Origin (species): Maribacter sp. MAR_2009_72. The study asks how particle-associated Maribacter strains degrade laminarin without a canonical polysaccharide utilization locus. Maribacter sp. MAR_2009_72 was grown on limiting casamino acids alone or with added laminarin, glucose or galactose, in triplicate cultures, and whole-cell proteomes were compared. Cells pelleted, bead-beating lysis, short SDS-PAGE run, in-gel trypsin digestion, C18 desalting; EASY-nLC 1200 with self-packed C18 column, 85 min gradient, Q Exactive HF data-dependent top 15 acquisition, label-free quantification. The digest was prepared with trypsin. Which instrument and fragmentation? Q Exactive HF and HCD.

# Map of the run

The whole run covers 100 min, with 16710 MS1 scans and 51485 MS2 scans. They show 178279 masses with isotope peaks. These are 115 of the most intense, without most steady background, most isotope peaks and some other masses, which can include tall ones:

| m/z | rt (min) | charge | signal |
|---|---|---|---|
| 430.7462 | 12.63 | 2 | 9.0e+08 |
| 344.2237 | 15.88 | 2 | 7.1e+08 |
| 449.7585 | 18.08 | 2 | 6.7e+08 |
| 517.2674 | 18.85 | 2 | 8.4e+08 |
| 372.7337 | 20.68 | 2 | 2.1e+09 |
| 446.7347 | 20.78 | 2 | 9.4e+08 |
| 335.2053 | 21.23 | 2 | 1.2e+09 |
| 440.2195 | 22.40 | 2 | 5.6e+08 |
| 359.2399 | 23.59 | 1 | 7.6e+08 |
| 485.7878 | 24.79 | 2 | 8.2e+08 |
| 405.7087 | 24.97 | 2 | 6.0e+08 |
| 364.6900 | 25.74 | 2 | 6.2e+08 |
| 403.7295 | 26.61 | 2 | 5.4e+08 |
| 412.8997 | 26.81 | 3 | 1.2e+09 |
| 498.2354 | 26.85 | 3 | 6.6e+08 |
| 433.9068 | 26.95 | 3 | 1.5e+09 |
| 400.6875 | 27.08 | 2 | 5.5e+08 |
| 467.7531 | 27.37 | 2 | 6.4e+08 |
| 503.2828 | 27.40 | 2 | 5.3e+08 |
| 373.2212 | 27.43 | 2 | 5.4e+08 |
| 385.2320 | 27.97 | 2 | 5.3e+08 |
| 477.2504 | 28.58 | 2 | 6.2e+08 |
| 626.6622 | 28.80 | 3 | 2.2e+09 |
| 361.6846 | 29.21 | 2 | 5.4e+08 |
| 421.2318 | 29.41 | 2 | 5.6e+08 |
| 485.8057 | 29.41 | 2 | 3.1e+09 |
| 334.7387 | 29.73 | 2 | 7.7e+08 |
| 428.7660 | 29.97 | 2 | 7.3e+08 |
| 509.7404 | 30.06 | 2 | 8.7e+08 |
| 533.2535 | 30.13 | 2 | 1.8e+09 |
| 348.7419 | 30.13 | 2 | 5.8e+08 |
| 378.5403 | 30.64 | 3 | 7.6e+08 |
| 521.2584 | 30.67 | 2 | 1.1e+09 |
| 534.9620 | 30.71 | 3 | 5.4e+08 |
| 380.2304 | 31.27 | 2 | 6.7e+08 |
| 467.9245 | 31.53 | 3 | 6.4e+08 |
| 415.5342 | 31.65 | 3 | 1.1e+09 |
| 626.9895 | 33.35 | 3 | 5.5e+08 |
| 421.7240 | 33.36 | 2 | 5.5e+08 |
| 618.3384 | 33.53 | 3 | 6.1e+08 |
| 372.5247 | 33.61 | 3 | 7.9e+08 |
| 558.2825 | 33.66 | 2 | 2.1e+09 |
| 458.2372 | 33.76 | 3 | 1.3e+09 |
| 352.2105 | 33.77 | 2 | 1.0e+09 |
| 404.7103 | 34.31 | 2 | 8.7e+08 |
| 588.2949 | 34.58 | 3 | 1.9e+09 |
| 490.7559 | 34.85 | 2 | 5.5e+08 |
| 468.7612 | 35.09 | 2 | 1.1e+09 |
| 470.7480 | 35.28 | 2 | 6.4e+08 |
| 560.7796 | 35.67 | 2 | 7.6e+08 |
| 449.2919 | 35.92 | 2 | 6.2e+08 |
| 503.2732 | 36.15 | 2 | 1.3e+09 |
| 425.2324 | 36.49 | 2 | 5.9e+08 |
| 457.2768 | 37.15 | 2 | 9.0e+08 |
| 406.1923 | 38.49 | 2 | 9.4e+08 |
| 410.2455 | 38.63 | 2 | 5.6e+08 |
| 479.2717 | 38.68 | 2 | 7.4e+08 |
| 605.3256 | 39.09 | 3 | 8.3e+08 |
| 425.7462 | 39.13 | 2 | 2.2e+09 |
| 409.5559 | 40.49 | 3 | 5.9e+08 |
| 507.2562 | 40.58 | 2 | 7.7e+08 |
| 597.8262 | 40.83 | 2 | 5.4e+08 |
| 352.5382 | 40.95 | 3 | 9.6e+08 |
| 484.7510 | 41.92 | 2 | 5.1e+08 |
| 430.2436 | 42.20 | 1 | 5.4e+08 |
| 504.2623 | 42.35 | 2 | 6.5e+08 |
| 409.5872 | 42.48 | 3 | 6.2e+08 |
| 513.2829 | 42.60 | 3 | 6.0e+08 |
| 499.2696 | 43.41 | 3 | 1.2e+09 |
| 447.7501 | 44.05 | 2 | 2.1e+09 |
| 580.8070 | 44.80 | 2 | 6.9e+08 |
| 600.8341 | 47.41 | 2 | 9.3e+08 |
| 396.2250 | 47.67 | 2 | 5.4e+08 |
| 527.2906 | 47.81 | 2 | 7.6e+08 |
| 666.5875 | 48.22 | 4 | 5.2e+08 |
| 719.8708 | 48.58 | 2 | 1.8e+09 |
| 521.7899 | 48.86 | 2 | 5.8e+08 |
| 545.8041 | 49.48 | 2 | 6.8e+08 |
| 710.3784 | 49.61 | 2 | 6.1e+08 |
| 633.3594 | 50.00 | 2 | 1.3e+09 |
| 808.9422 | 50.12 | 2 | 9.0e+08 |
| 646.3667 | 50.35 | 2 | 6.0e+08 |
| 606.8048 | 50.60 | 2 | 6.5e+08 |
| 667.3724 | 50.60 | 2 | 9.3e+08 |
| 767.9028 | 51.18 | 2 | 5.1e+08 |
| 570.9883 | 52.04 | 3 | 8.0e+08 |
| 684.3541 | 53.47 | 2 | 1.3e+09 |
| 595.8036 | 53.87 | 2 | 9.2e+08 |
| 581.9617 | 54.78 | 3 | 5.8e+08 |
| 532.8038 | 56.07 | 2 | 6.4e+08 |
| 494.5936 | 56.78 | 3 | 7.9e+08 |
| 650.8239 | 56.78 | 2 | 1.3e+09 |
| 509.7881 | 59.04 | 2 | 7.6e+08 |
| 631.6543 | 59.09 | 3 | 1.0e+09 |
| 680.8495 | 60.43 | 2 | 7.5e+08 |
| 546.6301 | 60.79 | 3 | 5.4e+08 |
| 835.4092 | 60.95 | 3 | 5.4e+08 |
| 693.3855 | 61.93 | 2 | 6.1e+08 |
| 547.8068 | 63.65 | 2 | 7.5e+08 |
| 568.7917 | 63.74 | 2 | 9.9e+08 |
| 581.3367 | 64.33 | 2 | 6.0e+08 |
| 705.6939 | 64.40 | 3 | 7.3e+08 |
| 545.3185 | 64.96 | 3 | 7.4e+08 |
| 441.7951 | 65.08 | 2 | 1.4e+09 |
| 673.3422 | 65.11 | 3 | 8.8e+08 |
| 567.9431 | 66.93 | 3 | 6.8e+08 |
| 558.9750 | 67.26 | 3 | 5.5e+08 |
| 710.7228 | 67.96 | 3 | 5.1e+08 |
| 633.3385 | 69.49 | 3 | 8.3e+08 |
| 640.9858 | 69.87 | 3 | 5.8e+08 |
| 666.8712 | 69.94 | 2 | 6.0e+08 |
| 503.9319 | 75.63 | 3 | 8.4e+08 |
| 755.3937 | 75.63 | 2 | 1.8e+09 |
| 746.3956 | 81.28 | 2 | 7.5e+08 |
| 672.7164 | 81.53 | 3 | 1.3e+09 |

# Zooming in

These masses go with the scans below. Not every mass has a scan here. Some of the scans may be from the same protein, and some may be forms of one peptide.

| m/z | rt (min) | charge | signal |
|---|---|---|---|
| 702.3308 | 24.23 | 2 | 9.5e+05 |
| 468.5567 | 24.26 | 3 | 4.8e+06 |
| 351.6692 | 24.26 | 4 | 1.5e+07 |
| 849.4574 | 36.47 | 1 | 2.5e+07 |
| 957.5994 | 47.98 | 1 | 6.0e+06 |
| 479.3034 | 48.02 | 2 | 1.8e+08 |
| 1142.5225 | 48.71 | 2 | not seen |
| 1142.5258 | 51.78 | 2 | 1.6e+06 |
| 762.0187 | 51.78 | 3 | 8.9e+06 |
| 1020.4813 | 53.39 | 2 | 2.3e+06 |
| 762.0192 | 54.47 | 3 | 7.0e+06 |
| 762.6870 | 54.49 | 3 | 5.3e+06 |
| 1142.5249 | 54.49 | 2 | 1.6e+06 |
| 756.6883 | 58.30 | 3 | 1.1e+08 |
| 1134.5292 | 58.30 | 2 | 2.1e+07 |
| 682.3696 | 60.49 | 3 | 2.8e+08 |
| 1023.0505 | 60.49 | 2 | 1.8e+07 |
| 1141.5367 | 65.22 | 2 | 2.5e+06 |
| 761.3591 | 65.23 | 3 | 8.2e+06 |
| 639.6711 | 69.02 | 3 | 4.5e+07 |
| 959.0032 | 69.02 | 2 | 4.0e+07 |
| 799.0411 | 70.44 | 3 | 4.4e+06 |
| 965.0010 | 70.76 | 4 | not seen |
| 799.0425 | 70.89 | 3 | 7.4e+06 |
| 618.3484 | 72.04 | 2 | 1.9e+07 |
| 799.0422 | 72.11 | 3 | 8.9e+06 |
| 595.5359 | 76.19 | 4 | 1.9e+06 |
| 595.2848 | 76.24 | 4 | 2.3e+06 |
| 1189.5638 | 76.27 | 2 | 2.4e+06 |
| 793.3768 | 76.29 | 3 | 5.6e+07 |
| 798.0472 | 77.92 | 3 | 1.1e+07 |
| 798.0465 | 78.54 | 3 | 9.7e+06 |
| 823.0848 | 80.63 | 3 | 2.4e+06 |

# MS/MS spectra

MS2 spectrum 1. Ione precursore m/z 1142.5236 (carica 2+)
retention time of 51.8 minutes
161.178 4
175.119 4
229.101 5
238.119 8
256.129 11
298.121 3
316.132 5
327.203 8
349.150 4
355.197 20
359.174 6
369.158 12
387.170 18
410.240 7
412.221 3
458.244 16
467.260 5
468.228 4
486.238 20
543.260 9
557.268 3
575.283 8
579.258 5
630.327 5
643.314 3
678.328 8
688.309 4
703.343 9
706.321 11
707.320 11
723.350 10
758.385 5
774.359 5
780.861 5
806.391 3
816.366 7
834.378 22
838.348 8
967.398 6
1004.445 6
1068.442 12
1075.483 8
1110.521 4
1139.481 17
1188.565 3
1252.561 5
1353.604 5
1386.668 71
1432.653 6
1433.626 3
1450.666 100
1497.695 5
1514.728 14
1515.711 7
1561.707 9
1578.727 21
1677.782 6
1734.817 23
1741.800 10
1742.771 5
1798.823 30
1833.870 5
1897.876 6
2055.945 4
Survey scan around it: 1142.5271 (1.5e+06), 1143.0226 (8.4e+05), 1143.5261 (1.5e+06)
Labelled peaks: 175.119 = y1 +R | 579.258 = y4 +M[+15.9949]QE | 707.320 = y6 +GA | 838.348 = y7 +M | 967.398 = y8 +E | 1068.442 = y9 +T | 1139.481 = y10 +A | 1252.561 = y11 +L | 1353.604 = y12 +T | 1450.666 = y13 +P | 1578.727 = y14 +Q | 1741.800 = y15 +Y | 1798.823 = y16 +G | 1897.876 = y17 +V | 2055.945 = y19 +SA | 229.101 = b2 +MP | 316.132 = b3 +S | 387.170 = b4 +A | 486.238 = b5 +V | 543.260 = b6 +G | 706.321 = b7 +Y | 834.378 = b8 +Q | 643.314 = y6-CH4SO | 774.359 = y7-CH4SO | 1004.445 = y9-CH4SO | 1075.483 = y10-CH4SO | 1188.565 = y11-CH4SO | 1386.668 = y13-CH4SO | 1432.653 = y13-H2O | 1433.626 = y13-NH3 | 1514.728 = y14-CH4SO | 1561.707 = y14-NH3 | 780.861 = y14-H2O²⁺ | 1677.782 = y15-CH4SO | 1734.817 = y16-CH4SO | 1833.870 = y17-CH4SO | 298.121 = b3-H2O | 369.158 = b4-H2O | 468.228 = b5-H2O | 688.309 = b7-H2O | 816.366 = b8-H2O | 359.174 = a4 | 458.244 = a5 | 678.328 = a7 | 806.391 = a8 | 1110.521 = prec-CH4SO²⁺ | 238.119 = PSA-H2O internal | 256.129 = PSA internal | 349.150 = GYQ internal | 355.197 = PSAV internal | 412.221 = PSAVG internal | 575.283 = PSAVGY internal
Putative peptide: MPSAVGYQPTLATEMGAM[+15.9949]QER 0.99
Protein: ATP synthase subunit beta (atpD, A0A1H4KC18, Maribacter dokdonensis)

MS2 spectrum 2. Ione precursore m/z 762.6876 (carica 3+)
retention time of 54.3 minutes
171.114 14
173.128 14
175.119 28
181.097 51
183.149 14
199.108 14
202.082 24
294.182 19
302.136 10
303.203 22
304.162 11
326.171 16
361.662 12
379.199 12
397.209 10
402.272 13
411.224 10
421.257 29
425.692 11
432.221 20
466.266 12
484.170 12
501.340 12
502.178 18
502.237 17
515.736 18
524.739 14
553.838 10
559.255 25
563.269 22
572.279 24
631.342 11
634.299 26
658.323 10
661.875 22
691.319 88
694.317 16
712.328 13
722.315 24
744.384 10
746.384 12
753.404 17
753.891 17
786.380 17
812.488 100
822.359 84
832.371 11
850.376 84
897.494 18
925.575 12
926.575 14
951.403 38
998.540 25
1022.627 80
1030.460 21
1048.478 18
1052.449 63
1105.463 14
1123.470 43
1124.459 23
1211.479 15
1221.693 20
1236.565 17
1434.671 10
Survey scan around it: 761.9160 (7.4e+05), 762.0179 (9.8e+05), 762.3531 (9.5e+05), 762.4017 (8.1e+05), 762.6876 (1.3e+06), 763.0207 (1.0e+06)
Labelled peaks: 175.119 = y1 +R | 304.162 = y2 +E | 432.221 = y3 +Q | 634.299 = y5 +AM | 691.319 = y6 +G | 822.359 = y7 +M | 951.403 = y8 +E | 1052.449 = y9 +T | 1236.565 = y11 +LA | 1434.671 = y13 +PT | 502.237 = b5 | 559.255 = b6 +G | 722.315 = b7 +Y | 850.376 = b8 +Q | 1048.478 = b10 +PT | 181.097 = b2-CH4SO | 658.323 = b7-CH4SO | 786.380 = b8-CH4SO | 832.371 = b8-H2O | 1030.460 = b10-H2O | 171.114 = AV internal | 199.108 = PT internal | 302.136 = ATE internal
Putative peptide: M[+15.9949]PSAVGYQPTLATEMGAMQER picked at isotope +2 0.98
Protein: ATP synthase subunit beta (atpD, A0A1H4KC18, Maribacter dokdonensis)

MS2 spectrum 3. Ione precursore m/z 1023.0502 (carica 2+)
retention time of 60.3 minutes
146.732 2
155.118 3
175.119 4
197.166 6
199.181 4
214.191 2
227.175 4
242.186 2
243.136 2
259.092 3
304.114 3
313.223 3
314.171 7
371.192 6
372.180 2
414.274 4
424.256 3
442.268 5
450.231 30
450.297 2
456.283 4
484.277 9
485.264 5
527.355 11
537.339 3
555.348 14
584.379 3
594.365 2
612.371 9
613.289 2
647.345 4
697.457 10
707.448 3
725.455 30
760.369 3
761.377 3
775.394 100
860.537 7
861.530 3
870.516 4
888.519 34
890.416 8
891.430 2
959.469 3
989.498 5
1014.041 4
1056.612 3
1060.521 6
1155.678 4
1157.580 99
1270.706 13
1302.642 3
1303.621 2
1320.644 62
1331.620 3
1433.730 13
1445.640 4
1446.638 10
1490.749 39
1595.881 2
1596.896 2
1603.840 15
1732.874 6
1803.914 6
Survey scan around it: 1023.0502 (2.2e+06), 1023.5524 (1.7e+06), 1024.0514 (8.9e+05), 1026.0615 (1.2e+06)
Labelled peaks: 175.119 = y1 +R | 450.231 = y4 +STS | 775.394 = y7 +PLD | 890.416 = y8 +D | 989.498 = y9 +V | 1060.521 = y10 +A | 1157.580 = y11 +P | 1320.644 = y12 +Y | 1433.730 = y13 +I | 1490.749 = y14 +G | 1603.840 = y15 +L | 1732.874 = y16 +E | 1803.914 = y17 +A | 242.186 = b2 +KI | 313.223 = b3 +A | 442.268 = b4 +E | 555.348 = b5 +L | 612.371 = b6 +G | 725.455 = b7 +I | 888.519 = b8 +Y | 1056.612 = b10 +PA | 1155.678 = b11 +V | 1270.706 = b12 +D | 1595.881 = b15 +PLD | 1302.642 = y12-H2O | 1303.621 = y12-NH3 | 424.256 = b4-H2O | 537.339 = b5-H2O | 594.365 = b6-H2O | 707.448 = b7-H2O | 870.516 = b8-H2O | 214.191 = a2 | 414.274 = a4 | 527.355 = a5 | 584.379 = a6 | 697.457 = a7 | 1014.041 = prec-H2O²⁺ | 243.136 = EL internal | 304.114 = DST internal | 314.171 = IAE internal | 371.192 = AELG internal | 1596.896 = b15 iso1
Putative peptide: KIAELGIYPAVDPLDSTSR 0.99
Protein: ATP synthase subunit beta (atpD, A0A1H4KC18, Maribacter dokdonensis)

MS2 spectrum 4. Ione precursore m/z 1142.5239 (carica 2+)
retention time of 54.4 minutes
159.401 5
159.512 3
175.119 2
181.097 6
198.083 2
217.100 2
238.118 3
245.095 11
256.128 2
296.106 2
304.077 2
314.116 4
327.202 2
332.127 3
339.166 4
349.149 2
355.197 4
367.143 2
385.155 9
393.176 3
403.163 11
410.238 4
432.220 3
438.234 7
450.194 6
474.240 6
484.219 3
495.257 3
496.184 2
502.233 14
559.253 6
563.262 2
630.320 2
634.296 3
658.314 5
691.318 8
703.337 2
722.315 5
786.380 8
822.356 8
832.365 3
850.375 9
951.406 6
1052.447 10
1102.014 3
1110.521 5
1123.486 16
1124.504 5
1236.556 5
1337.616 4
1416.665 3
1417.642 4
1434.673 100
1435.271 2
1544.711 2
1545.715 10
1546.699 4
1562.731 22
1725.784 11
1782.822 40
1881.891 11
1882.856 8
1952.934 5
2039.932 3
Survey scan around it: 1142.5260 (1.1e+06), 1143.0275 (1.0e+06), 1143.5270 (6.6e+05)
Labelled peaks: 175.119 = y1 +R | 432.220 = y3 +QE | 563.262 = y4 +M | 634.296 = y5 +A | 691.318 = y6 +G | 822.356 = y7 +M | 951.406 = y8 +E | 1052.447 = y9 +T | 1123.486 = y10 +A | 1236.556 = y11 +L | 1337.616 = y12 +T | 1434.673 = y13 +P | 1562.731 = y14 +Q | 1725.784 = y15 +Y | 1782.822 = y16 +G | 1881.891 = y17 +V | 1952.934 = y18 +A | 2039.932 = y19 +S | 245.095 = b2 +M[+15.9949]P | 332.127 = b3 +S | 403.163 = b4 +A | 502.233 = b5 +V | 559.253 = b6 +G | 722.315 = b7 +Y | 850.375 = b8 +Q | 1416.665 = y13-H2O | 1417.642 = y13-NH3 | 1544.711 = y14-H2O | 1545.715 = y14-NH3 | 181.097 = b2-CH4SO | 314.116 = b3-H2O | 339.166 = b4-CH4SO | 385.155 = b4-H2O | 438.234 = b5-CH4SO | 484.219 = b5-H2O | 495.257 = b6-CH4SO | 658.314 = b7-CH4SO | 786.380 = b8-CH4SO | 832.365 = b8-H2O | 217.100 = a2 | 474.240 = a5 | 1110.521 = prec-CH4SO²⁺ | 238.118 = PSA-H2O internal | 256.128 = PSA internal | 349.149 = GYQ internal | 355.197 = PSAV internal
Putative peptide: M[+15.9949]PSAVGYQPTLATEMGAMQER 0.99
Protein: ATP synthase subunit beta (atpD, A0A1H4KC18, Maribacter dokdonensis)

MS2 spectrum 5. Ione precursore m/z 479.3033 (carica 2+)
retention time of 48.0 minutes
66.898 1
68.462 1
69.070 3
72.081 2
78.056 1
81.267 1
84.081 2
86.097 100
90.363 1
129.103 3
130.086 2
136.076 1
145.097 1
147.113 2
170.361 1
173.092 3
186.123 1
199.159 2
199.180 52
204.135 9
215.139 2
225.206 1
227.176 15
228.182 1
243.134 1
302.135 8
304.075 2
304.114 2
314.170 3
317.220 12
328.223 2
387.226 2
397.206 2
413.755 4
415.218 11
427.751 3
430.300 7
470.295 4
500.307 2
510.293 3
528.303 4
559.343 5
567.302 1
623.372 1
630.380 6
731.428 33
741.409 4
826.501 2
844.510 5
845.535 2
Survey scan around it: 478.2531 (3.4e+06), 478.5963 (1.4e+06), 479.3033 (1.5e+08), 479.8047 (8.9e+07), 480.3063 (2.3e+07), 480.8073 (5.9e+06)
Labelled peaks: 147.113 = y1 +K | 204.135 = y2 +G | 317.220 = y3 +L | 430.300 = y4 +I | 559.343 = y5 +E | 630.380 = y6 +A | 731.428 = y7 +T | 844.510 = y8 +L | 227.176 = b2 +IL | 328.223 = b3 +T | 528.303 = b5 +AE | 129.103 = y1-H2O | 130.086 = y1-NH3 | 186.123 = y2-H2O | 826.501 = y8-H2O | 413.755 = y8-H2O²⁺ | 510.293 = b5-H2O | 623.372 = b6-H2O | 199.180 = a2 | 500.307 = a5 | 470.295 = prec-H2O²⁺ | 145.097 = TA-CO internal | 173.092 = TA internal | 215.139 = LT internal | 243.134 = EI internal | 302.135 = TAE internal | 314.170 = AEI internal | 415.218 = LTAE internal | 84.081 = Imm-K-NH3 | 86.097 = Imm-L/I
Putative peptide: ILTAEILGK 0.99
Protein: ATP synthase subunit beta (atpD, A0A1H4KC18, Maribacter dokdonensis)

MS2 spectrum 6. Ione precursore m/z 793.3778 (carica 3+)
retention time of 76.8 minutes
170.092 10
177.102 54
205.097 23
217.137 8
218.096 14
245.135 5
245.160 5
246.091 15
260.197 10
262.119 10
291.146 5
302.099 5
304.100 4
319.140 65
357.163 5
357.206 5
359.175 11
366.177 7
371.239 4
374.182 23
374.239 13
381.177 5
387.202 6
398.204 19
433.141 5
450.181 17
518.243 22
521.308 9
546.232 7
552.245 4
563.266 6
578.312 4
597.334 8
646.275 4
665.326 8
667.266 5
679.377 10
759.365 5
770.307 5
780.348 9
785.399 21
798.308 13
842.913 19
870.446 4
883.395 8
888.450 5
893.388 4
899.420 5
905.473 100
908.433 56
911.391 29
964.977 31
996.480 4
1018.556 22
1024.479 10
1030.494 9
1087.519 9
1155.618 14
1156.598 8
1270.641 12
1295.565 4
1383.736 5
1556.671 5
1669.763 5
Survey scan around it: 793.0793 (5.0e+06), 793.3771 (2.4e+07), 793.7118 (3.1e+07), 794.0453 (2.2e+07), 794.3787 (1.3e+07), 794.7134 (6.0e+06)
Labelled peaks: 260.197 = y2 +LK | 374.239 = y3 +N | 521.308 = y4 +F | 679.377 = y6 +SA | 905.473 = y8 +PE | 1018.556 = y9 +L | 1155.618 = y10 +H | 578.312 = y10²⁺ | 1270.641 = y11 +D | 1383.736 = y12 +L | 785.399 = y14²⁺ +GE | 842.913 = y15²⁺ +D | 908.433 = y16²⁺ +M | 964.977 = y17²⁺ +I | 1030.494 = y18²⁺ +M | 1087.519 = y19²⁺ +N | 205.097 = b2 +GF | 319.140 = b3 +N | 450.181 = b4 +M | 563.266 = b5 +I | 888.450 = y8-NH3 | 899.420 = y16-H2O²⁺ | 177.102 = a2 | 291.146 = a3 | 218.096 = NM-CO internal | 246.091 = NM internal | 262.119 = FN internal | 302.099 = DGE internal | 359.175 = NMI internal | 366.177 = LDH internal | 433.141 = MDGE internal
Putative peptide: GFNMIMDGELDHLPESAFNLK 0.99
Protein: ATP synthase subunit beta (atpD, A0A1H4KC18, Maribacter dokdonensis)

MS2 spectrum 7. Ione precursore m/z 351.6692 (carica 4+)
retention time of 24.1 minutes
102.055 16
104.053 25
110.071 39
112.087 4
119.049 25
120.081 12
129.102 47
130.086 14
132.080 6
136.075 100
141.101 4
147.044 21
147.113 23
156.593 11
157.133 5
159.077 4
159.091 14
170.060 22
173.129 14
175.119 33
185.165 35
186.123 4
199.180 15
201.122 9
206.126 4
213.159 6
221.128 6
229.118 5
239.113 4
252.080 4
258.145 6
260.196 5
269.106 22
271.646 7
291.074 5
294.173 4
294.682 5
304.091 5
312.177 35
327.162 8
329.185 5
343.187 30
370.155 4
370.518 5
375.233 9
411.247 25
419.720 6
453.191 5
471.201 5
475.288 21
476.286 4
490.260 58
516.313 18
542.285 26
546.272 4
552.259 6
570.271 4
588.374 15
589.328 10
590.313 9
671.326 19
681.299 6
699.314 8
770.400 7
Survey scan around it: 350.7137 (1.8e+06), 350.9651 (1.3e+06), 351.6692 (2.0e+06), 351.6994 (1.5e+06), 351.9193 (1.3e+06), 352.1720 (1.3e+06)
Labelled peaks: 175.119 = y1 +R | 312.177 = y2 +H | 156.593 = y2²⁺ | 411.247 = y3 +V | 206.126 = y3²⁺ | 542.285 = y4 +M | 271.646 = y4²⁺ | 671.326 = y5 +E | 770.400 = y6 +V | 370.518 = y9³⁺ +HTT | 327.162 = y5-H2O²⁺ | 546.272 = y9-H2O²⁺ | 370.155 = MHT internal | 471.201 = MHTT internal | 102.055 = Imm-E | 104.053 = Imm-M | 110.071 = Imm-H | 112.087 = Imm-R-NH3 | 136.075 = Imm-Y
Putative peptide: YMHTTVEMVHR 0.99

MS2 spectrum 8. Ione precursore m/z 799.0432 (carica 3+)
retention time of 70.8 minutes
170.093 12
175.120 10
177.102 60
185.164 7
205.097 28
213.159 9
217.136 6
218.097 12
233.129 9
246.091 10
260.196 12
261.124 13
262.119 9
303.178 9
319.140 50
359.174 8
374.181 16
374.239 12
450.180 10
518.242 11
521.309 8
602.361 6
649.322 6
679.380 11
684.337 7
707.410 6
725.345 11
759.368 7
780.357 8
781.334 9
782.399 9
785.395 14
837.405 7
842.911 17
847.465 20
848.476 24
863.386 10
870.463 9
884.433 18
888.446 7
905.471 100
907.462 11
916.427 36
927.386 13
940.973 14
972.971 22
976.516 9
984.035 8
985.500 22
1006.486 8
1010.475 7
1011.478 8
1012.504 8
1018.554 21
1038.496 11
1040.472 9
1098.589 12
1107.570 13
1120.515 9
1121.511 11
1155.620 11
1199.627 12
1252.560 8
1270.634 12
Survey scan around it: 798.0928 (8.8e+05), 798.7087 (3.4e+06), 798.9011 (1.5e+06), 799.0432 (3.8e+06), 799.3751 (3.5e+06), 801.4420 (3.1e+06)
Labelled peaks: 260.196 = y2 +LK | 374.239 = y3 +N | 521.309 = y4 +F | 679.380 = y6 +SA | 905.471 = y8 +PE | 1018.554 = y9 +L | 1155.620 = y10 +H | 1270.634 = y11 +D | 785.395 = y14²⁺ +GEL | 842.911 = y15²⁺ +D | 916.427 = y16²⁺ +M[+15.9949] | 972.971 = y17²⁺ +I | 1038.496 = y18²⁺ +M | 205.097 = b2 +GF | 319.140 = b3 +N | 450.180 = b4 +M | 888.446 = y8-NH3 | 884.433 = y16-CH4SO²⁺ | 940.973 = y17-CH4SO²⁺ | 1006.486 = y18-CH4SO²⁺ | 177.102 = a2 | 218.097 = NM-CO internal | 246.091 = NM internal | 262.119 = FN internal | 359.174 = NMI internal
Putative peptide: GFNMIM[+15.9949]DGELDHLPESAFNLK picked at isotope +1 0.99
Protein: ATP synthase subunit beta (atpD, A0A1H4KC18, Maribacter dokdonensis)

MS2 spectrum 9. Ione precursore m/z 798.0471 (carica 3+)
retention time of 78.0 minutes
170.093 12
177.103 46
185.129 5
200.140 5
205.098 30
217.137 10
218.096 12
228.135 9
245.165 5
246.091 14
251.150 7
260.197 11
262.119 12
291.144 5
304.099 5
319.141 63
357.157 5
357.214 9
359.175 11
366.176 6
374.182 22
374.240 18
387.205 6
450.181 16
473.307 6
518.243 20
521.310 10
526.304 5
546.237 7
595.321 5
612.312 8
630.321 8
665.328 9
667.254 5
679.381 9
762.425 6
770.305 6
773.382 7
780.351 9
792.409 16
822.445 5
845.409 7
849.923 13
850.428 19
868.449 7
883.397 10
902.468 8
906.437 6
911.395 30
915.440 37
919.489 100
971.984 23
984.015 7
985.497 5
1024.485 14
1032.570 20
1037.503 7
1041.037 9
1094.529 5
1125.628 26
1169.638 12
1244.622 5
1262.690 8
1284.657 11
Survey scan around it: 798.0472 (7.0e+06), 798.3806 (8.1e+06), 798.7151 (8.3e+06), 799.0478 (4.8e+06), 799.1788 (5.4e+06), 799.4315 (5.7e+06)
Relative to scan 6, the neutral mass is about 14.01 Da heavier. Recurring here: scan 6's b2, b3, b4, y2, y3, y4 and y6. Shifted by that mass, divided by the ion's charge: that scan's y8 to 919.489, y9 to 1032.570, y10 to 1169.638, y11 to 1284.657, y14²⁺ to 792.409.
Labelled peaks: 260.197 = y2 +LK | 374.240 = y3 +N | 521.310 = y4 +F | 679.381 = y6 +SA | 822.445 = y7 +E[+14.0157] | 919.489 = y8 +P | 1032.570 = y9 +L | 1169.638 = y10 +H | 1284.657 = y11 +D | 792.409 = y14²⁺ +GEL | 849.923 = y15²⁺ +D | 915.440 = y16²⁺ +M | 971.984 = y17²⁺ +I | 1037.503 = y18²⁺ +M | 1094.529 = y19²⁺ +N | 205.098 = b2 +GF | 319.141 = b3 +N | 450.181 = b4 +M | 357.214 = y3-NH3 | 902.468 = y8-NH3 | 906.437 = y16-H2O²⁺ | 546.237 = b5-NH3 | 177.103 = a2 | 291.144 = a3 | 200.140 = NL-CO internal | 218.096 = NM-CO internal | 228.135 = NL internal | 246.091 = NM internal | 251.150 = HL internal | 262.119 = FN internal | 304.099 = MDG internal | 359.175 = NMI internal | 366.176 = LDH internal | 850.428 = y15²⁺ iso1
Putative peptide: GFNMIMDGELDHLPE[+14.0157]SAFNLK 0.90
Protein: ATP synthase subunit beta (atpD, A0A1H4KC18, Maribacter dokdonensis)

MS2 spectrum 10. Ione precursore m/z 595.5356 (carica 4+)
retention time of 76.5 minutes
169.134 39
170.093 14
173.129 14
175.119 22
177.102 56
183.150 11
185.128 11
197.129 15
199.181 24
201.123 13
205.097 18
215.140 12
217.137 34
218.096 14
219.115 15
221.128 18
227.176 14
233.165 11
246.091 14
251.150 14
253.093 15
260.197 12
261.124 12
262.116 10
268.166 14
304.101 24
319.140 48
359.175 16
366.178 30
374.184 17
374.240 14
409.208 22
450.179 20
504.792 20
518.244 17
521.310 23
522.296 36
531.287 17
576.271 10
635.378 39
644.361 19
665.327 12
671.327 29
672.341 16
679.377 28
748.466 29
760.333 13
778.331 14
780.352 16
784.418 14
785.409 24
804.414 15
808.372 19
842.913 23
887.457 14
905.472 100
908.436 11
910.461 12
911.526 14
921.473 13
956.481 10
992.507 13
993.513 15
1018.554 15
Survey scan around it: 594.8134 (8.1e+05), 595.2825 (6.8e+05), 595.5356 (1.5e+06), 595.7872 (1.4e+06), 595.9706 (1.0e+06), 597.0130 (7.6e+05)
Labelled peaks: 260.197 = y2 +LK | 374.240 = y3 +N | 521.310 = y4 +F | 679.377 = y6 +SA | 905.472 = y8 +PE | 1018.554 = y9 +L | 785.409 = y14²⁺ | 842.913 = y15²⁺ +D | 908.436 = y16²⁺ +M | 205.097 = b2 +GF | 319.140 = b3 +N | 450.179 = b4 +M | 887.457 = y8-H2O | 177.102 = a2 | 359.175 = NMI internal | 366.178 = LDH internal
Putative peptide: GFNMIMDGELDHLPESAFNLK picked at isotope +1 0.99
Protein: ATP synthase subunit beta (atpD, A0A1H4KC18, Maribacter dokdonensis)

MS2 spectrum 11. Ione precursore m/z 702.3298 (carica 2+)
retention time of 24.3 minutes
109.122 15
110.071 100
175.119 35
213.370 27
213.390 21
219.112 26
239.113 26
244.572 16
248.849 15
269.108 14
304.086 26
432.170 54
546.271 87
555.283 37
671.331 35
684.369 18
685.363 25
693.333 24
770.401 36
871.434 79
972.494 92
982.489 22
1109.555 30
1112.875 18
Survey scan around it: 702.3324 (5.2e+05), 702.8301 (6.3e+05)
Same neutral mass as scan 7, in a different charge state and at about the same time. Shared peaks include scan 7's y1, y5 and y6.
Labelled peaks: 175.119 = y1 +R | 671.331 = y5 | 770.401 = y6 +V | 972.494 = y8 +TT | 1109.555 = y9 +H | 555.283 = y9²⁺ | 432.170 = b3 +YMH | 546.271 = y9-H2O²⁺ | 693.333 = prec-H2O²⁺ | 239.113 = HT internal | 269.108 = MH internal | 110.071 = Imm-H
Putative peptide: YMHTTVEMVHR 0.99

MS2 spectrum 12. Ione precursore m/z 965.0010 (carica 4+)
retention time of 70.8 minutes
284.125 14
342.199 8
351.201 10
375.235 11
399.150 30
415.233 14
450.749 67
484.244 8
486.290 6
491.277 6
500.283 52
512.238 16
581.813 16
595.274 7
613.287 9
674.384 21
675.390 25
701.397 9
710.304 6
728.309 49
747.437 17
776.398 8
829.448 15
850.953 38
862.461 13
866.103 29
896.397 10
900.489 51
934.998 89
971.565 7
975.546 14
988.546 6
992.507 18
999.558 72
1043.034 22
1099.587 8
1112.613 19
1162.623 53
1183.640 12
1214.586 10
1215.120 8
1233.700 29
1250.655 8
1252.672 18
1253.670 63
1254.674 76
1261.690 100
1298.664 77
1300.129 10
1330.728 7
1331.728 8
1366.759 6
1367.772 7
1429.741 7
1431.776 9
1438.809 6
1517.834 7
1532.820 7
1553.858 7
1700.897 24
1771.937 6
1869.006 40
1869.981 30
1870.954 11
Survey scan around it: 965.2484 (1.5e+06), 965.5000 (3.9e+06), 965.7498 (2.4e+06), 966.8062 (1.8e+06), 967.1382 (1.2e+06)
Labelled peaks: 375.235 = y3 +LSR | 747.437 = y7 | 862.461 = y8 +D | 975.546 = y9 +L | 1112.613 = y10 +H | 1183.640 = y11 +A | 1330.728 = y12 +F | 1431.776 = y13 +T | 1532.820 = y14 +T | 1700.897 = y16 +PA | 850.953 = y16²⁺ | 1771.937 = y17 +A | 1869.006 = y18 +P | 934.998 = y18²⁺ | 992.507 = y19²⁺ +D | 1043.034 = y20²⁺ +T | 1099.587 = y21²⁺ +L | 1298.664 = y25²⁺ | 866.103 = y25³⁺ | 701.397 = b7 | 351.201 = b7²⁺ | 829.448 = b8 +Q | 415.233 = b8²⁺ | 900.489 = b9 +A | 450.749 = b9²⁺ | 999.558 = b10 +V | 500.283 = b10²⁺ | 1162.623 = b11 +Y | 581.813 = b11²⁺ | 1261.690 = b12 +V | 342.199 = b7-H2O²⁺ | 491.277 = b10-H2O²⁺ | 971.565 = a10 | 1233.700 = a12 | 284.125 = PAD internal | 399.150 = PADD internal | 512.238 = PADDL internal | 613.287 = PADDLT internal | 1331.728 = y12 iso1
Putative peptide: RGSITSVQAVYVPADDLTDPAPATTFAHLDATTVLSR 0.99
Protein: ATP synthase subunit beta (atpD, A0A1H4KC18, Maribacter dokdonensis)

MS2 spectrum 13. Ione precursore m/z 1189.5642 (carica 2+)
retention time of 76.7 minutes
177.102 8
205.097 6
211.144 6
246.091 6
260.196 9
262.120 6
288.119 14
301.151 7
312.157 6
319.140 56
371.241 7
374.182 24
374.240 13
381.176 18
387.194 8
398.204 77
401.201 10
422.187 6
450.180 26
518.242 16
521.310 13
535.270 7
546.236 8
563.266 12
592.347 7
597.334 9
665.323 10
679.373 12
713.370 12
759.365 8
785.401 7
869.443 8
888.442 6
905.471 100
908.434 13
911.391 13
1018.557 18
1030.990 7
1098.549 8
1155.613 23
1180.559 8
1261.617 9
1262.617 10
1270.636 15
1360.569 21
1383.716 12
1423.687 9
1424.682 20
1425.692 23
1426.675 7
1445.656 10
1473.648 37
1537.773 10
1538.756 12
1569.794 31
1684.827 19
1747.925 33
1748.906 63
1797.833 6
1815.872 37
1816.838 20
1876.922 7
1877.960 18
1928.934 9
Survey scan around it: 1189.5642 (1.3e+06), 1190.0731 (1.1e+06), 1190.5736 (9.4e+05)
Same neutral mass as scan 6, at another charge and at about the same time. Recurring here: that scan's y6, y8, y9, y10, y11, y12, y14²⁺ and y16²⁺.
Labelled peaks: 260.196 = y2 +LK | 374.240 = y3 +N | 521.310 = y4 +F | 592.347 = y5 +A | 679.373 = y6 +S | 905.471 = y8 +PE | 1018.557 = y9 +L | 1155.613 = y10 +H | 1270.636 = y11 +D | 1383.716 = y12 +L | 1569.794 = y14 +GE | 785.401 = y14²⁺ | 1684.827 = y15 +D | 1815.872 = y16 +M | 908.434 = y16²⁺ | 1928.934 = y17 +I | 205.097 = b2 +GF | 319.140 = b3 +N | 450.180 = b4 +M | 563.266 = b5 +I | 1360.569 = b12 | 1473.648 = b13 +L | 888.442 = y8-NH3 | 1797.833 = y16-H2O | 546.236 = b5-NH3 | 177.102 = a2 | 422.187 = a4 | 535.270 = a5 | 1445.656 = a13 | 1180.559 = prec-H2O²⁺ | 211.144 = LP internal | 246.091 = NM internal | 262.120 = FN internal | 288.119 = ESA internal
Putative peptide: GFNMIMDGELDHLPESAFNLK 0.99
Protein: ATP synthase subunit beta (atpD, A0A1H4KC18, Maribacter dokdonensis)

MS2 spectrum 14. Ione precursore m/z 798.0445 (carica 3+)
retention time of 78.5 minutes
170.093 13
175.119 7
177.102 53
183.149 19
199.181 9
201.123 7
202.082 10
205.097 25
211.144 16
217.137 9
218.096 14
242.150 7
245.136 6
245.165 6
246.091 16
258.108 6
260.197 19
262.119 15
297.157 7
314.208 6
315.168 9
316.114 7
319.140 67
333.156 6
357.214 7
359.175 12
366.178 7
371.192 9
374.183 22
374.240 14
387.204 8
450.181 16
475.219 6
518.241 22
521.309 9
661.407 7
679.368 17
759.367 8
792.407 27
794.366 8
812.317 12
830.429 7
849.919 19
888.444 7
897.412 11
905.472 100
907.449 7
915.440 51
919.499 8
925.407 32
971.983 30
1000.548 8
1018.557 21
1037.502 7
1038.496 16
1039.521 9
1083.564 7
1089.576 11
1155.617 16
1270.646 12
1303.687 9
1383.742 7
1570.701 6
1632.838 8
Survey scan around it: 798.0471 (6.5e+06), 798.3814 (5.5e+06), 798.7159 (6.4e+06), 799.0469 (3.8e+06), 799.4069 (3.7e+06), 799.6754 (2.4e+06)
The same precursor as scan 9. A modification may sit on another residue here, which would move the fragments between the two sites. Recurring here: that scan's y2, y3, y4, y14²⁺, y15²⁺, y16²⁺, y17²⁺ and y18²⁺.
Labelled peaks: 260.197 = y2 +LK | 374.240 = y3 +N | 521.309 = y4 +F | 905.472 = y8 | 1018.557 = y9 +L | 1155.617 = y10 +H | 1270.646 = y11 +D | 792.407 = y14²⁺ +GE[+14.0157]L | 849.919 = y15²⁺ +D | 915.440 = y16²⁺ +M | 971.983 = y17²⁺ +I | 1037.502 = y18²⁺ +M | 205.097 = b2 +GF | 319.140 = b3 +N | 450.181 = b4 +M | 357.214 = y3-NH3 | 888.444 = y8-NH3 | 1000.548 = y9-H2O | 177.102 = a2 | 183.149 = LP-CO internal | 211.144 = LP internal | 218.096 = NM-CO internal | 246.091 = NM internal | 262.119 = FN internal | 316.114 = DGE[+14.0157] internal | 333.156 = AFN internal | 359.175 = NMI internal | 366.178 = LDH internal
Putative peptide: GFNMIMDGE[+14.0157]LDHLPESAFNLK 0.85 or none of these 0.15
Protein: ATP synthase subunit beta (atpD, A0A1H4KC18, Maribacter dokdonensis)

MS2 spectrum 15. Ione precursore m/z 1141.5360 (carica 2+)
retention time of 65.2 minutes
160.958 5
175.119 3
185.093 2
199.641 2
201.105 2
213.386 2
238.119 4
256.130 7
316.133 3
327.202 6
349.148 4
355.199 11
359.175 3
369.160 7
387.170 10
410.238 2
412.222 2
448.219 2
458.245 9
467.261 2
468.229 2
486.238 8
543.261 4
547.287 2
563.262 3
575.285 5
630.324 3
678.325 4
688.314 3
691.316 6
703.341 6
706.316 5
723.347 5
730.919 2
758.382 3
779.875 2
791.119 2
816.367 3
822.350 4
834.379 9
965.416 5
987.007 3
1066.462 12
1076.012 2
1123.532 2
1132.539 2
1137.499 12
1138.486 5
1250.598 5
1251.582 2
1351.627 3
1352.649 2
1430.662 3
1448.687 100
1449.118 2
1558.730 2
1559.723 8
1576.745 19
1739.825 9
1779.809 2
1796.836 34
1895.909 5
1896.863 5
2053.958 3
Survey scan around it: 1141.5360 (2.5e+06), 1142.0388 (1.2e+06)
Against scan 1, this peptide measures about 1.98 Da lighter. The peaks in common include scan 1's b3, b4, b5, b6, b7, b8 and y1. Moved by the same mass: scan 1's y8 to 965.416, y9 to 1066.462, y10 to 1137.499, y11 to 1250.598, y12 to 1351.627.
Labelled peaks: 175.119 = y1 +R | 563.262 = y4 +MQE | 691.316 = y6 +GA | 822.350 = y7 +M | 965.416 = y8 +E[+14.0157] | 1066.462 = y9 +T | 1137.499 = y10 +A | 1250.598 = y11 +L | 1351.627 = y12 +T | 1448.687 = y13 +P | 1576.745 = y14 +Q | 1739.825 = y15 +Y | 1796.836 = y16 +G | 1895.909 = y17 +V | 2053.958 = y19 +SA | 1076.012 = y20²⁺ +P | 316.133 = b3 +MPS | 387.170 = b4 +A | 486.238 = b5 +V | 543.261 = b6 +G | 706.316 = b7 +Y | 834.379 = b8 +Q | 1430.662 = y13-H2O | 1558.730 = y14-H2O | 1559.723 = y14-NH3 | 779.875 = y14-H2O²⁺ | 1779.809 = y16-NH3 | 369.160 = b4-H2O | 468.229 = b5-H2O | 688.314 = b7-H2O | 816.367 = b8-H2O | 201.105 = a2 | 359.175 = a4 | 458.245 = a5 | 678.325 = a7 | 1132.539 = prec-H2O²⁺ | 185.093 = PS internal | 238.119 = PSA-H2O internal | 256.130 = PSA internal | 349.148 = GYQ internal | 355.199 = PSAV internal | 412.222 = PSAVG internal | 448.219 = VGYQ internal | 575.285 = PSAVGY internal
Putative peptide: MPSAVGYQPTLATE[+14.0157]MGAMQER 0.90
Protein: ATP synthase subunit beta (atpD, A0A1H4KC18, Maribacter dokdonensis)

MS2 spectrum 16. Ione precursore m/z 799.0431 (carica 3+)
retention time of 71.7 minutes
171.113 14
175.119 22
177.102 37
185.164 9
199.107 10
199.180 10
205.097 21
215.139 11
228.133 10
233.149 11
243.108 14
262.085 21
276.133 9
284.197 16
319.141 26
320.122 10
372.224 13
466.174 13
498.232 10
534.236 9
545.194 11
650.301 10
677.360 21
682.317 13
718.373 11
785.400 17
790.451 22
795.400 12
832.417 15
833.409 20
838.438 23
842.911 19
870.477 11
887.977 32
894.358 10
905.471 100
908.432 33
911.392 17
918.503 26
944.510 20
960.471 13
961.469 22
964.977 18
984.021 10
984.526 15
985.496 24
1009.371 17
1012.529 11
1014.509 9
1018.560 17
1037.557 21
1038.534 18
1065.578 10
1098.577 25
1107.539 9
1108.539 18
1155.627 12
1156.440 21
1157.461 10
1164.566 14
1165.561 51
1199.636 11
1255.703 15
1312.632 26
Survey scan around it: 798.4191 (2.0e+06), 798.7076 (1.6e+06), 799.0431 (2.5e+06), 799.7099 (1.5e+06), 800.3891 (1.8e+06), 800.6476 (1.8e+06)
Labelled peaks: 905.471 = y8 | 1018.560 = y9 +L | 1155.627 = y10 +H | 785.400 = y14²⁺ | 842.911 = y15²⁺ +D | 908.432 = y16²⁺ +M | 964.977 = y17²⁺ +I | 205.097 = b2 +GF | 319.141 = b3 +N | 466.174 = b4 +M[+15.9949] | 177.102 = a2
Putative peptide: GFNM[+15.9949]IMDGELDHLPESAFNLK picked at isotope +1 0.90
Protein: ATP synthase subunit beta (atpD, A0A1H4KC18, Maribacter dokdonensis)

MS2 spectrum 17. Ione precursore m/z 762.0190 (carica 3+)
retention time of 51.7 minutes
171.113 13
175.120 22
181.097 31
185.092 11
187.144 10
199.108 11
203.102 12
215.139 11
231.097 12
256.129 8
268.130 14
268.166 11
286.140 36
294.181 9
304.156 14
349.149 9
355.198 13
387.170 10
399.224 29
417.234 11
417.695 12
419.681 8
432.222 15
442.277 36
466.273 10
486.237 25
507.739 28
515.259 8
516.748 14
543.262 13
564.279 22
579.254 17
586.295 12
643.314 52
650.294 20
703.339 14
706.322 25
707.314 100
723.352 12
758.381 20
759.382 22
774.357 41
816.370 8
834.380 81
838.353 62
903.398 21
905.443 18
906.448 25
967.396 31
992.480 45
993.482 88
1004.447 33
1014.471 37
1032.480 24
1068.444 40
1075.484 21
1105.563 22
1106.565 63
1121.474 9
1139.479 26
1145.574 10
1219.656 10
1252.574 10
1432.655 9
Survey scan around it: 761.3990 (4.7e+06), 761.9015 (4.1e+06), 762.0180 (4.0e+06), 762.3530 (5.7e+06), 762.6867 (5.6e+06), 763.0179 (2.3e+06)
Same neutral mass as scan 1, in a different charge state and at about the same time. The peaks in common include that scan's y1, y4, y6, y7, y8, y9, y10 and y11.
Labelled peaks: 175.120 = y1 +R | 432.222 = y3 +QE | 579.254 = y4 +M[+15.9949] | 650.294 = y5 +A | 707.314 = y6 +G | 838.353 = y7 +M | 419.681 = y7²⁺ | 967.396 = y8 +E | 1068.444 = y9 +T | 1139.479 = y10 +A | 1252.574 = y11 +L | 387.170 = b4 | 486.237 = b5 +V | 543.262 = b6 +G | 706.322 = b7 +Y | 834.380 = b8 +Q | 1032.480 = b10 +PT | 1145.574 = b11 +L | 515.259 = y4-CH4SO | 586.295 = y5-CH4SO | 643.314 = y6-CH4SO | 774.357 = y7-CH4SO | 903.398 = y8-CH4SO | 1004.447 = y9-CH4SO | 1075.484 = y10-CH4SO | 1121.474 = y10-H2O | 1432.655 = y13-H2O | 816.370 = b8-H2O | 1014.471 = b10-H2O | 171.113 = AV internal | 181.097 = PT-H2O internal | 185.092 = PS internal | 187.144 = TL-CO internal | 199.108 = PT internal | 215.139 = TL internal | 231.097 = TE internal | 256.129 = PSA internal | 349.149 = GYQ internal | 355.198 = PSAV internal
Putative peptide: MPSAVGYQPTLATEMGAM[+15.9949]QER 0.98
Protein: ATP synthase subunit beta (atpD, A0A1H4KC18, Maribacter dokdonensis)
Another precursor seems to contribute: TTTIISFSNDPVAR (2+, m/z 761.40): 203.102 = b2 | 417.234 = b4 | 442.277 = y4 | 758.381 = y7 | 905.443 = y8 | 992.480 = y9 | 1105.563 = y10

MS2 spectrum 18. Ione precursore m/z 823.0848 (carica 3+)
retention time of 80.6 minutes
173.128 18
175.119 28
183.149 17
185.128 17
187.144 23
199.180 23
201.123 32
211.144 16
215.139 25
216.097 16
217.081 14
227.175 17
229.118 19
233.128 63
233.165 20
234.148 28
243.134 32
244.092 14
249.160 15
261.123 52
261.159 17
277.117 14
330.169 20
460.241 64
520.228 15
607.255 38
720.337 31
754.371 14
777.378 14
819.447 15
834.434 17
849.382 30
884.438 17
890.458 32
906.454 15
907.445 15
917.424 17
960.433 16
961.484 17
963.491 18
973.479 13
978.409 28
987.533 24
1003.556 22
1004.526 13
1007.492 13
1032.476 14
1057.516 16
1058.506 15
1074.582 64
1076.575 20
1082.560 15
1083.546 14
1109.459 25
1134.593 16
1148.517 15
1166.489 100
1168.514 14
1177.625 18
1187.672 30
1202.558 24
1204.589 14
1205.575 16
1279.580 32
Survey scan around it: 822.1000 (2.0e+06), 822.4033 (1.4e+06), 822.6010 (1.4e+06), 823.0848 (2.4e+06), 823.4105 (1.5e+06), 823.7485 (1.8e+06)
Labelled peaks: 520.228 = y4 | 607.255 = y5 +S | 720.337 = y6 +L | 849.382 = y7 +E | 978.409 = y8 +E | 1109.459 = y9 +M | 1166.489 = y10 +G | 1279.580 = y11 +L | 777.378 = b6 | 890.458 = b7 +I | 1003.556 = b8 +I | 1074.582 = b9 +A | 1187.672 = b10 +I | 960.433 = y8-H2O | 330.169 = ELS internal
Putative peptide: YKELQDIIAILGMEELSEEDK picked at isotope +1 0.99
Protein: ATP synthase subunit beta (atpD, A0A1H4KC18, Maribacter dokdonensis)

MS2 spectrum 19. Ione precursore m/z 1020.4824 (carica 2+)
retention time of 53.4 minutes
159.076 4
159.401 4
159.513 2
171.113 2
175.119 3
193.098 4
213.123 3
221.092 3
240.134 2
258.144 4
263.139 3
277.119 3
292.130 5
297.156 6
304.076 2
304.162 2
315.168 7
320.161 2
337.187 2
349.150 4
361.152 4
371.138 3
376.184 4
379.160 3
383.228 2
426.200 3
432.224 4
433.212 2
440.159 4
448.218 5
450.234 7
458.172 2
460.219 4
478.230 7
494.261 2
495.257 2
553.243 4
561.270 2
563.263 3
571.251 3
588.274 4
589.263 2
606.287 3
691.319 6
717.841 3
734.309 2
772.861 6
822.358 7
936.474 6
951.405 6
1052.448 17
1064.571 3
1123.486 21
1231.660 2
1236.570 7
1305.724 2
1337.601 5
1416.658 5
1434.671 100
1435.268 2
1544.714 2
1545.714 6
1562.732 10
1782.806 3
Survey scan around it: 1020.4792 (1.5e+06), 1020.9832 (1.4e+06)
Compared with scan 15, the neutral mass is about 242.11 Da lighter. Recurring here: that scan's y1, y4, y6 and y7.
Labelled peaks: 175.119 = y1 +R | 304.162 = y2 +E | 432.224 = y3 +Q | 563.263 = y4 +M | 691.319 = y6 +GA | 822.358 = y7 +M | 951.405 = y8 +E | 1052.448 = y9 +T | 1123.486 = y10 +A | 1236.570 = y11 +L | 1434.671 = y13 +PT | 717.841 = y13²⁺ | 1562.732 = y14 +Q | 1782.806 = y16 +GY | 159.076 = b2 +SA | 258.144 = b3 +V | 315.168 = b4 +G | 478.230 = b5 +Y | 606.287 = b6 +Q | 553.243 = y10-H2O²⁺ | 1416.658 = y13-H2O | 1544.714 = y14-H2O | 1545.714 = y14-NH3 | 772.861 = y14-H2O²⁺ | 240.134 = b3-H2O | 297.156 = b4-H2O | 460.219 = b5-H2O | 588.274 = b6-H2O | 589.263 = b6-NH3 | 450.234 = a5 | 171.113 = AV internal | 193.098 = GY-CO internal | 221.092 = GY internal | 292.130 = YQ internal | 320.161 = VGY internal | 349.150 = GYQ internal | 383.228 = PTLA internal | 448.218 = VGYQ internal
Putative peptide: SAVGYQPTLATEMGAMQER 0.99
Protein: ATP synthase subunit beta (atpD, A0A1H4KC18, Maribacter dokdonensis)

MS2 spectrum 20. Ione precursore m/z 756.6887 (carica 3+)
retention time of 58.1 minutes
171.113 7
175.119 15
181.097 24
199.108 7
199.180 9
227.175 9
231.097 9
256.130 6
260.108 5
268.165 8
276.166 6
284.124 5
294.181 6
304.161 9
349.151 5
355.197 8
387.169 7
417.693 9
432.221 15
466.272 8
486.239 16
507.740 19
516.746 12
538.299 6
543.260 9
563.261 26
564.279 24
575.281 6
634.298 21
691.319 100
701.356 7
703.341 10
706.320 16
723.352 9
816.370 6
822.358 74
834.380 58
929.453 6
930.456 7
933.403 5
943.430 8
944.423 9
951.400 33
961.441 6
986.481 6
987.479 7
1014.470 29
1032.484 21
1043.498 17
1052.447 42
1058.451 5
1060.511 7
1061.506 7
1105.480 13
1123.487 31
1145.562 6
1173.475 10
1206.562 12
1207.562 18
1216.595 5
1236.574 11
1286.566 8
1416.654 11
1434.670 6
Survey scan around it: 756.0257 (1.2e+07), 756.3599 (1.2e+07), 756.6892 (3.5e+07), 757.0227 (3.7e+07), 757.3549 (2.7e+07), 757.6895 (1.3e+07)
Against scan 15, this peptide measures about 14.01 Da lighter. The peaks in common include that scan's b5, b6, b7, b8, y1, y4, y6 and y7. Shifted by that mass: that scan's y8 to 951.400, y9 to 1052.447, y10 to 1123.487, y11 to 1236.574, y13 to 1434.670.
Labelled peaks: 175.119 = y1 +R | 304.161 = y2 +E | 432.221 = y3 +Q | 563.261 = y4 +M | 634.298 = y5 +A | 691.319 = y6 +G | 822.358 = y7 +M | 951.400 = y8 +E | 1052.447 = y9 +T | 1123.487 = y10 +A | 1236.574 = y11 +L | 1434.670 = y13 +PT | 387.169 = b4 | 486.239 = b5 +V | 543.260 = b6 +G | 706.320 = b7 +Y | 834.380 = b8 +Q | 1032.484 = b10 +PT | 1145.562 = b11 +L | 1216.595 = b12 +A | 1105.480 = y10-H2O | 1416.654 = y13-H2O | 816.370 = b8-H2O | 1014.470 = b10-H2O | 171.113 = AV internal | 181.097 = PT-H2O internal | 199.108 = PT internal | 231.097 = TE internal | 256.130 = PSA internal | 260.108 = MQ internal | 349.151 = GYQ internal | 355.197 = PSAV internal | 575.281 = PSAVGY internal
Putative peptide: MPSAVGYQPTLATEMGAMQER 0.98
Protein: ATP synthase subunit beta (atpD, A0A1H4KC18, Maribacter dokdonensis)

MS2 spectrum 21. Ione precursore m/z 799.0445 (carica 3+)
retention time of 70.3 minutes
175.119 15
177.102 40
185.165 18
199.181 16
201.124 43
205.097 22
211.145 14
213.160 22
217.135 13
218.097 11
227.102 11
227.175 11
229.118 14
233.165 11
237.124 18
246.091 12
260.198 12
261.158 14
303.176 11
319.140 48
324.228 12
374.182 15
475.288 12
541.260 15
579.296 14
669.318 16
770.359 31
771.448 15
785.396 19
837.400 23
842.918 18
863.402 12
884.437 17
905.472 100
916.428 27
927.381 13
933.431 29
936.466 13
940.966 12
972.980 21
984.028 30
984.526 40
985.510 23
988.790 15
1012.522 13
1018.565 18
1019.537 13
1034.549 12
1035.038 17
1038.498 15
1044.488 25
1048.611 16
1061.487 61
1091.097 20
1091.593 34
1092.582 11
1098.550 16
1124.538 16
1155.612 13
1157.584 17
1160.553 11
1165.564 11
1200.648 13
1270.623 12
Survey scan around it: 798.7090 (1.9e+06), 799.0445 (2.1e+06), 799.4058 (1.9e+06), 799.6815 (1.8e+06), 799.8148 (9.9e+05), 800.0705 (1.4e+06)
Labelled peaks: 260.198 = y2 +LK | 261.158 = y4²⁺ +FN | 905.472 = y8 | 1018.565 = y9 +L | 1155.612 = y10 +H | 1270.623 = y11 +D | 785.396 = y14²⁺ +GEL | 842.918 = y15²⁺ +D | 916.428 = y16²⁺ +M[+15.9949] | 972.980 = y17²⁺ +I | 1038.498 = y18²⁺ +M | 205.097 = b2 +GF | 319.140 = b3 +N | 884.437 = y16-CH4SO²⁺ | 1160.553 = y20-NH3²⁺ | 177.102 = a2
Putative peptide: GFNMIM[+15.9949]DGELDHLPESAFNLK picked at isotope +1 0.98
Protein: ATP synthase subunit beta (atpD, A0A1H4KC18, Maribacter dokdonensis)

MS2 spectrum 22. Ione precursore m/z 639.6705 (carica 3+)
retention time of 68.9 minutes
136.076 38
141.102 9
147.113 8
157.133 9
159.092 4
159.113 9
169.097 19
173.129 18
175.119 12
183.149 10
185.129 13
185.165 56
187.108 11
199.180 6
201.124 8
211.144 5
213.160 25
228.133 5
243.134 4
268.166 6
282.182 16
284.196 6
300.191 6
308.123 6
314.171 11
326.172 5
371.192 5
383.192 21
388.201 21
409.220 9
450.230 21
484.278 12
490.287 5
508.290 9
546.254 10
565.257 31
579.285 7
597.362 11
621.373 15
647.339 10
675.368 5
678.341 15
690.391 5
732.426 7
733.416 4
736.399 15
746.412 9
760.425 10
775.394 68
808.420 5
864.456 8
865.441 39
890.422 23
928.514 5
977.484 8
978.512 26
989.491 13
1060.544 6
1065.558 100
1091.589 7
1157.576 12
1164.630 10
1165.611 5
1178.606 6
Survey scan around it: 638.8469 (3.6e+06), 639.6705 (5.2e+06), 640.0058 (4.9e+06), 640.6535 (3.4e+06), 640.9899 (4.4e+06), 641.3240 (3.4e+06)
Against scan 3, this peptide measures about 128.10 Da lighter. The peaks in common include that scan's y1, y4, y7, y8, y9 and y11. Moved by the same mass: scan 3's b3 to 185.129 (b2 here), b4 to 314.171 (b3 here), b6 to 484.278 (b5 here), b7 to 597.362 (b6 here), b8 to 760.425 (b7 here).
Labelled peaks: 175.119 = y1 +R | 450.230 = y4 +STS | 565.257 = y5 +D | 678.341 = y6 +L | 775.394 = y7 +P | 388.201 = y7²⁺ | 890.422 = y8 +D | 989.491 = y9 +V | 1157.576 = y11 +PA | 185.129 = b2 +IA | 314.171 = b3 +E | 484.278 = b5 +LG | 597.362 = b6 +I | 760.425 = b7 +Y | 928.514 = b9 +PA | 157.133 = a2 | 732.426 = a7 | 268.166 = PAV internal | 284.196 = LGI internal | 326.172 = DPL internal | 371.192 = AELG internal | 383.192 = PAVD internal | 136.076 = Imm-Y
Putative peptide: IAELGIYPAVDPLDSTSR 0.99
Protein: ATP synthase subunit beta (atpD, A0A1H4KC18, Maribacter dokdonensis)

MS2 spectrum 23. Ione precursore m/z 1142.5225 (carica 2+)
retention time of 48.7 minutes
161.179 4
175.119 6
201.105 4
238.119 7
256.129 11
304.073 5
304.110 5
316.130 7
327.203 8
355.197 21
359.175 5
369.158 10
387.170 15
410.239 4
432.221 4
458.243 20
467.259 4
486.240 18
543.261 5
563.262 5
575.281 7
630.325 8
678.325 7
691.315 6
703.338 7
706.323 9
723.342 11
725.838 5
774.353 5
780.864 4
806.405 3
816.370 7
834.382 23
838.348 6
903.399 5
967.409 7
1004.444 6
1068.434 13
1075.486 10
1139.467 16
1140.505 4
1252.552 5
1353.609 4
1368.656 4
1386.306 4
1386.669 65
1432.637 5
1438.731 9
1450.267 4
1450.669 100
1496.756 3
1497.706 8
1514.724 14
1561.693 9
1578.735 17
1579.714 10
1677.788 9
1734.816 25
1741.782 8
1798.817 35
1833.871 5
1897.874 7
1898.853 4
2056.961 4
The same precursor as scan 1, but 3 min earlier. A modification may sit on another residue here, which would move the fragments between the two sites. Recurring here: that scan's y10, y11, y12, y13, y14, y15, y16 and y17.
Labelled peaks: 175.119 = y1 +R | 432.221 = y3 +QE | 563.262 = y4 +M | 691.315 = y6 +GA | 838.348 = y7 +M[+15.9949] | 967.409 = y8 +E | 1068.434 = y9 +T | 1139.467 = y10 +A | 1252.552 = y11 +L | 1353.609 = y12 +T | 1450.669 = y13 +P | 725.838 = y13²⁺ | 1578.735 = y14 +Q | 1741.782 = y15 +Y | 1798.817 = y16 +G | 1897.874 = y17 +V | 316.130 = b3 +MPS | 387.170 = b4 +A | 486.240 = b5 +V | 543.261 = b6 +G | 706.323 = b7 +Y | 834.382 = b8 +Q | 774.353 = y7-CH4SO | 903.399 = y8-CH4SO | 1004.444 = y9-CH4SO | 1075.486 = y10-CH4SO | 1386.669 = y13-CH4SO | 1432.637 = y13-H2O | 1514.724 = y14-CH4SO | 1561.693 = y14-NH3 | 780.864 = y14-H2O²⁺ | 1677.788 = y15-CH4SO | 1734.816 = y16-CH4SO | 1833.871 = y17-CH4SO | 369.158 = b4-H2O | 816.370 = b8-H2O | 201.105 = a2 | 359.175 = a4 | 458.243 = a5 | 678.325 = a7 | 238.119 = PSA-H2O internal | 256.129 = PSA internal | 355.197 = PSAV internal | 575.281 = PSAVGY internal
Putative peptide: MPSAVGYQPTLATEM[+15.9949]GAMQER 0.99
Protein: ATP synthase subunit beta (atpD, A0A1H4KC18, Maribacter dokdonensis)

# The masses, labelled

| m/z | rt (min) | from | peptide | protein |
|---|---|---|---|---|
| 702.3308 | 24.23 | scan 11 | YMHTTVEMVHR | - |
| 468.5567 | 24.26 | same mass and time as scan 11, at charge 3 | YMHTTVEMVHR | - |
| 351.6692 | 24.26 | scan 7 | YMHTTVEMVHR | - |
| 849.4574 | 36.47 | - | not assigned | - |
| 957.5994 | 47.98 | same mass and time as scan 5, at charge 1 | ILTAEILGK | atpD |
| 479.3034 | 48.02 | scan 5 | ILTAEILGK | atpD |
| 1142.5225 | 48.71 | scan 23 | MPSAVGYQPTLATEM[+15.9949]GAMQER | atpD |
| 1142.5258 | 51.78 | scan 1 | MPSAVGYQPTLATEMGAM[+15.9949]QER | atpD |
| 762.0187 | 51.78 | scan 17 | MPSAVGYQPTLATEMGAM[+15.9949]QER | atpD |
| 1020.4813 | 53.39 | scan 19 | SAVGYQPTLATEMGAMQER | atpD |
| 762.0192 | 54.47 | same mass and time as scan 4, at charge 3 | M[+15.9949]PSAVGYQPTLATEMGAMQER | atpD |
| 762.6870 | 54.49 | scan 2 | M[+15.9949]PSAVGYQPTLATEMGAMQER picked at isotope +2 | atpD |
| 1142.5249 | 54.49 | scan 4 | M[+15.9949]PSAVGYQPTLATEMGAMQER | atpD |
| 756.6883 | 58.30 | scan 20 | MPSAVGYQPTLATEMGAMQER | atpD |
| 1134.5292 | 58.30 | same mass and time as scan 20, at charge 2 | MPSAVGYQPTLATEMGAMQER | atpD |
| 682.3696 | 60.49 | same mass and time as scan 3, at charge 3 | KIAELGIYPAVDPLDSTSR | atpD |
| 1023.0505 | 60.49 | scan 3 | KIAELGIYPAVDPLDSTSR | atpD |
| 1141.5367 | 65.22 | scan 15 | MPSAVGYQPTLATE[+14.0157]MGAMQER | atpD |
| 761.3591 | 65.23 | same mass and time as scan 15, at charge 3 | MPSAVGYQPTLATE[+14.0157]MGAMQER | atpD |
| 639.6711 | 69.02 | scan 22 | IAELGIYPAVDPLDSTSR | atpD |
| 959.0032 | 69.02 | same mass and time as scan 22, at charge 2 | IAELGIYPAVDPLDSTSR | atpD |
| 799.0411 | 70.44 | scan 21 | GFNMIM[+15.9949]DGELDHLPESAFNLK picked at isotope +1 | atpD |
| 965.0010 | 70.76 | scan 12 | RGSITSVQAVYVPADDLTDPAPATTFAHLDATTVLSR | atpD |
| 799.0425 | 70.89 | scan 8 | GFNMIM[+15.9949]DGELDHLPESAFNLK picked at isotope +1 | atpD |
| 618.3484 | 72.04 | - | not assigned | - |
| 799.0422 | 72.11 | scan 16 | GFNM[+15.9949]IMDGELDHLPESAFNLK picked at isotope +1 | atpD |
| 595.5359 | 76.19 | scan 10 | GFNMIMDGELDHLPESAFNLK picked at isotope +1 | atpD |
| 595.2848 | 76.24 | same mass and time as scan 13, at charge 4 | GFNMIMDGELDHLPESAFNLK | atpD |
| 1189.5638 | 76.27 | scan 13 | GFNMIMDGELDHLPESAFNLK | atpD |
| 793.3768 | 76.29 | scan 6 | GFNMIMDGELDHLPESAFNLK | atpD |
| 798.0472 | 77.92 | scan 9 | GFNMIMDGELDHLPE[+14.0157]SAFNLK | atpD |
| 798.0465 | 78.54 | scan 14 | GFNMIMDGE[+14.0157]LDHLPESAFNLK | atpD |
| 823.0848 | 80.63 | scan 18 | YKELQDIIAILGMEELSEEDK picked at isotope +1 | atpD |

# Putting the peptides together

- Scans 1, 2, 3, 4, 5, 6, 8, 9, 10, 12, 13, 14, 15, 16, 17, 18, 19, 20, 21, 22 and 23: 8 peptides of ATP synthase subunit beta (atpD, A0A1H4KC18, Maribacter dokdonensis). These scans cover residues 300-320, 326-390, 406-426 and 465-485 of its 502 residues.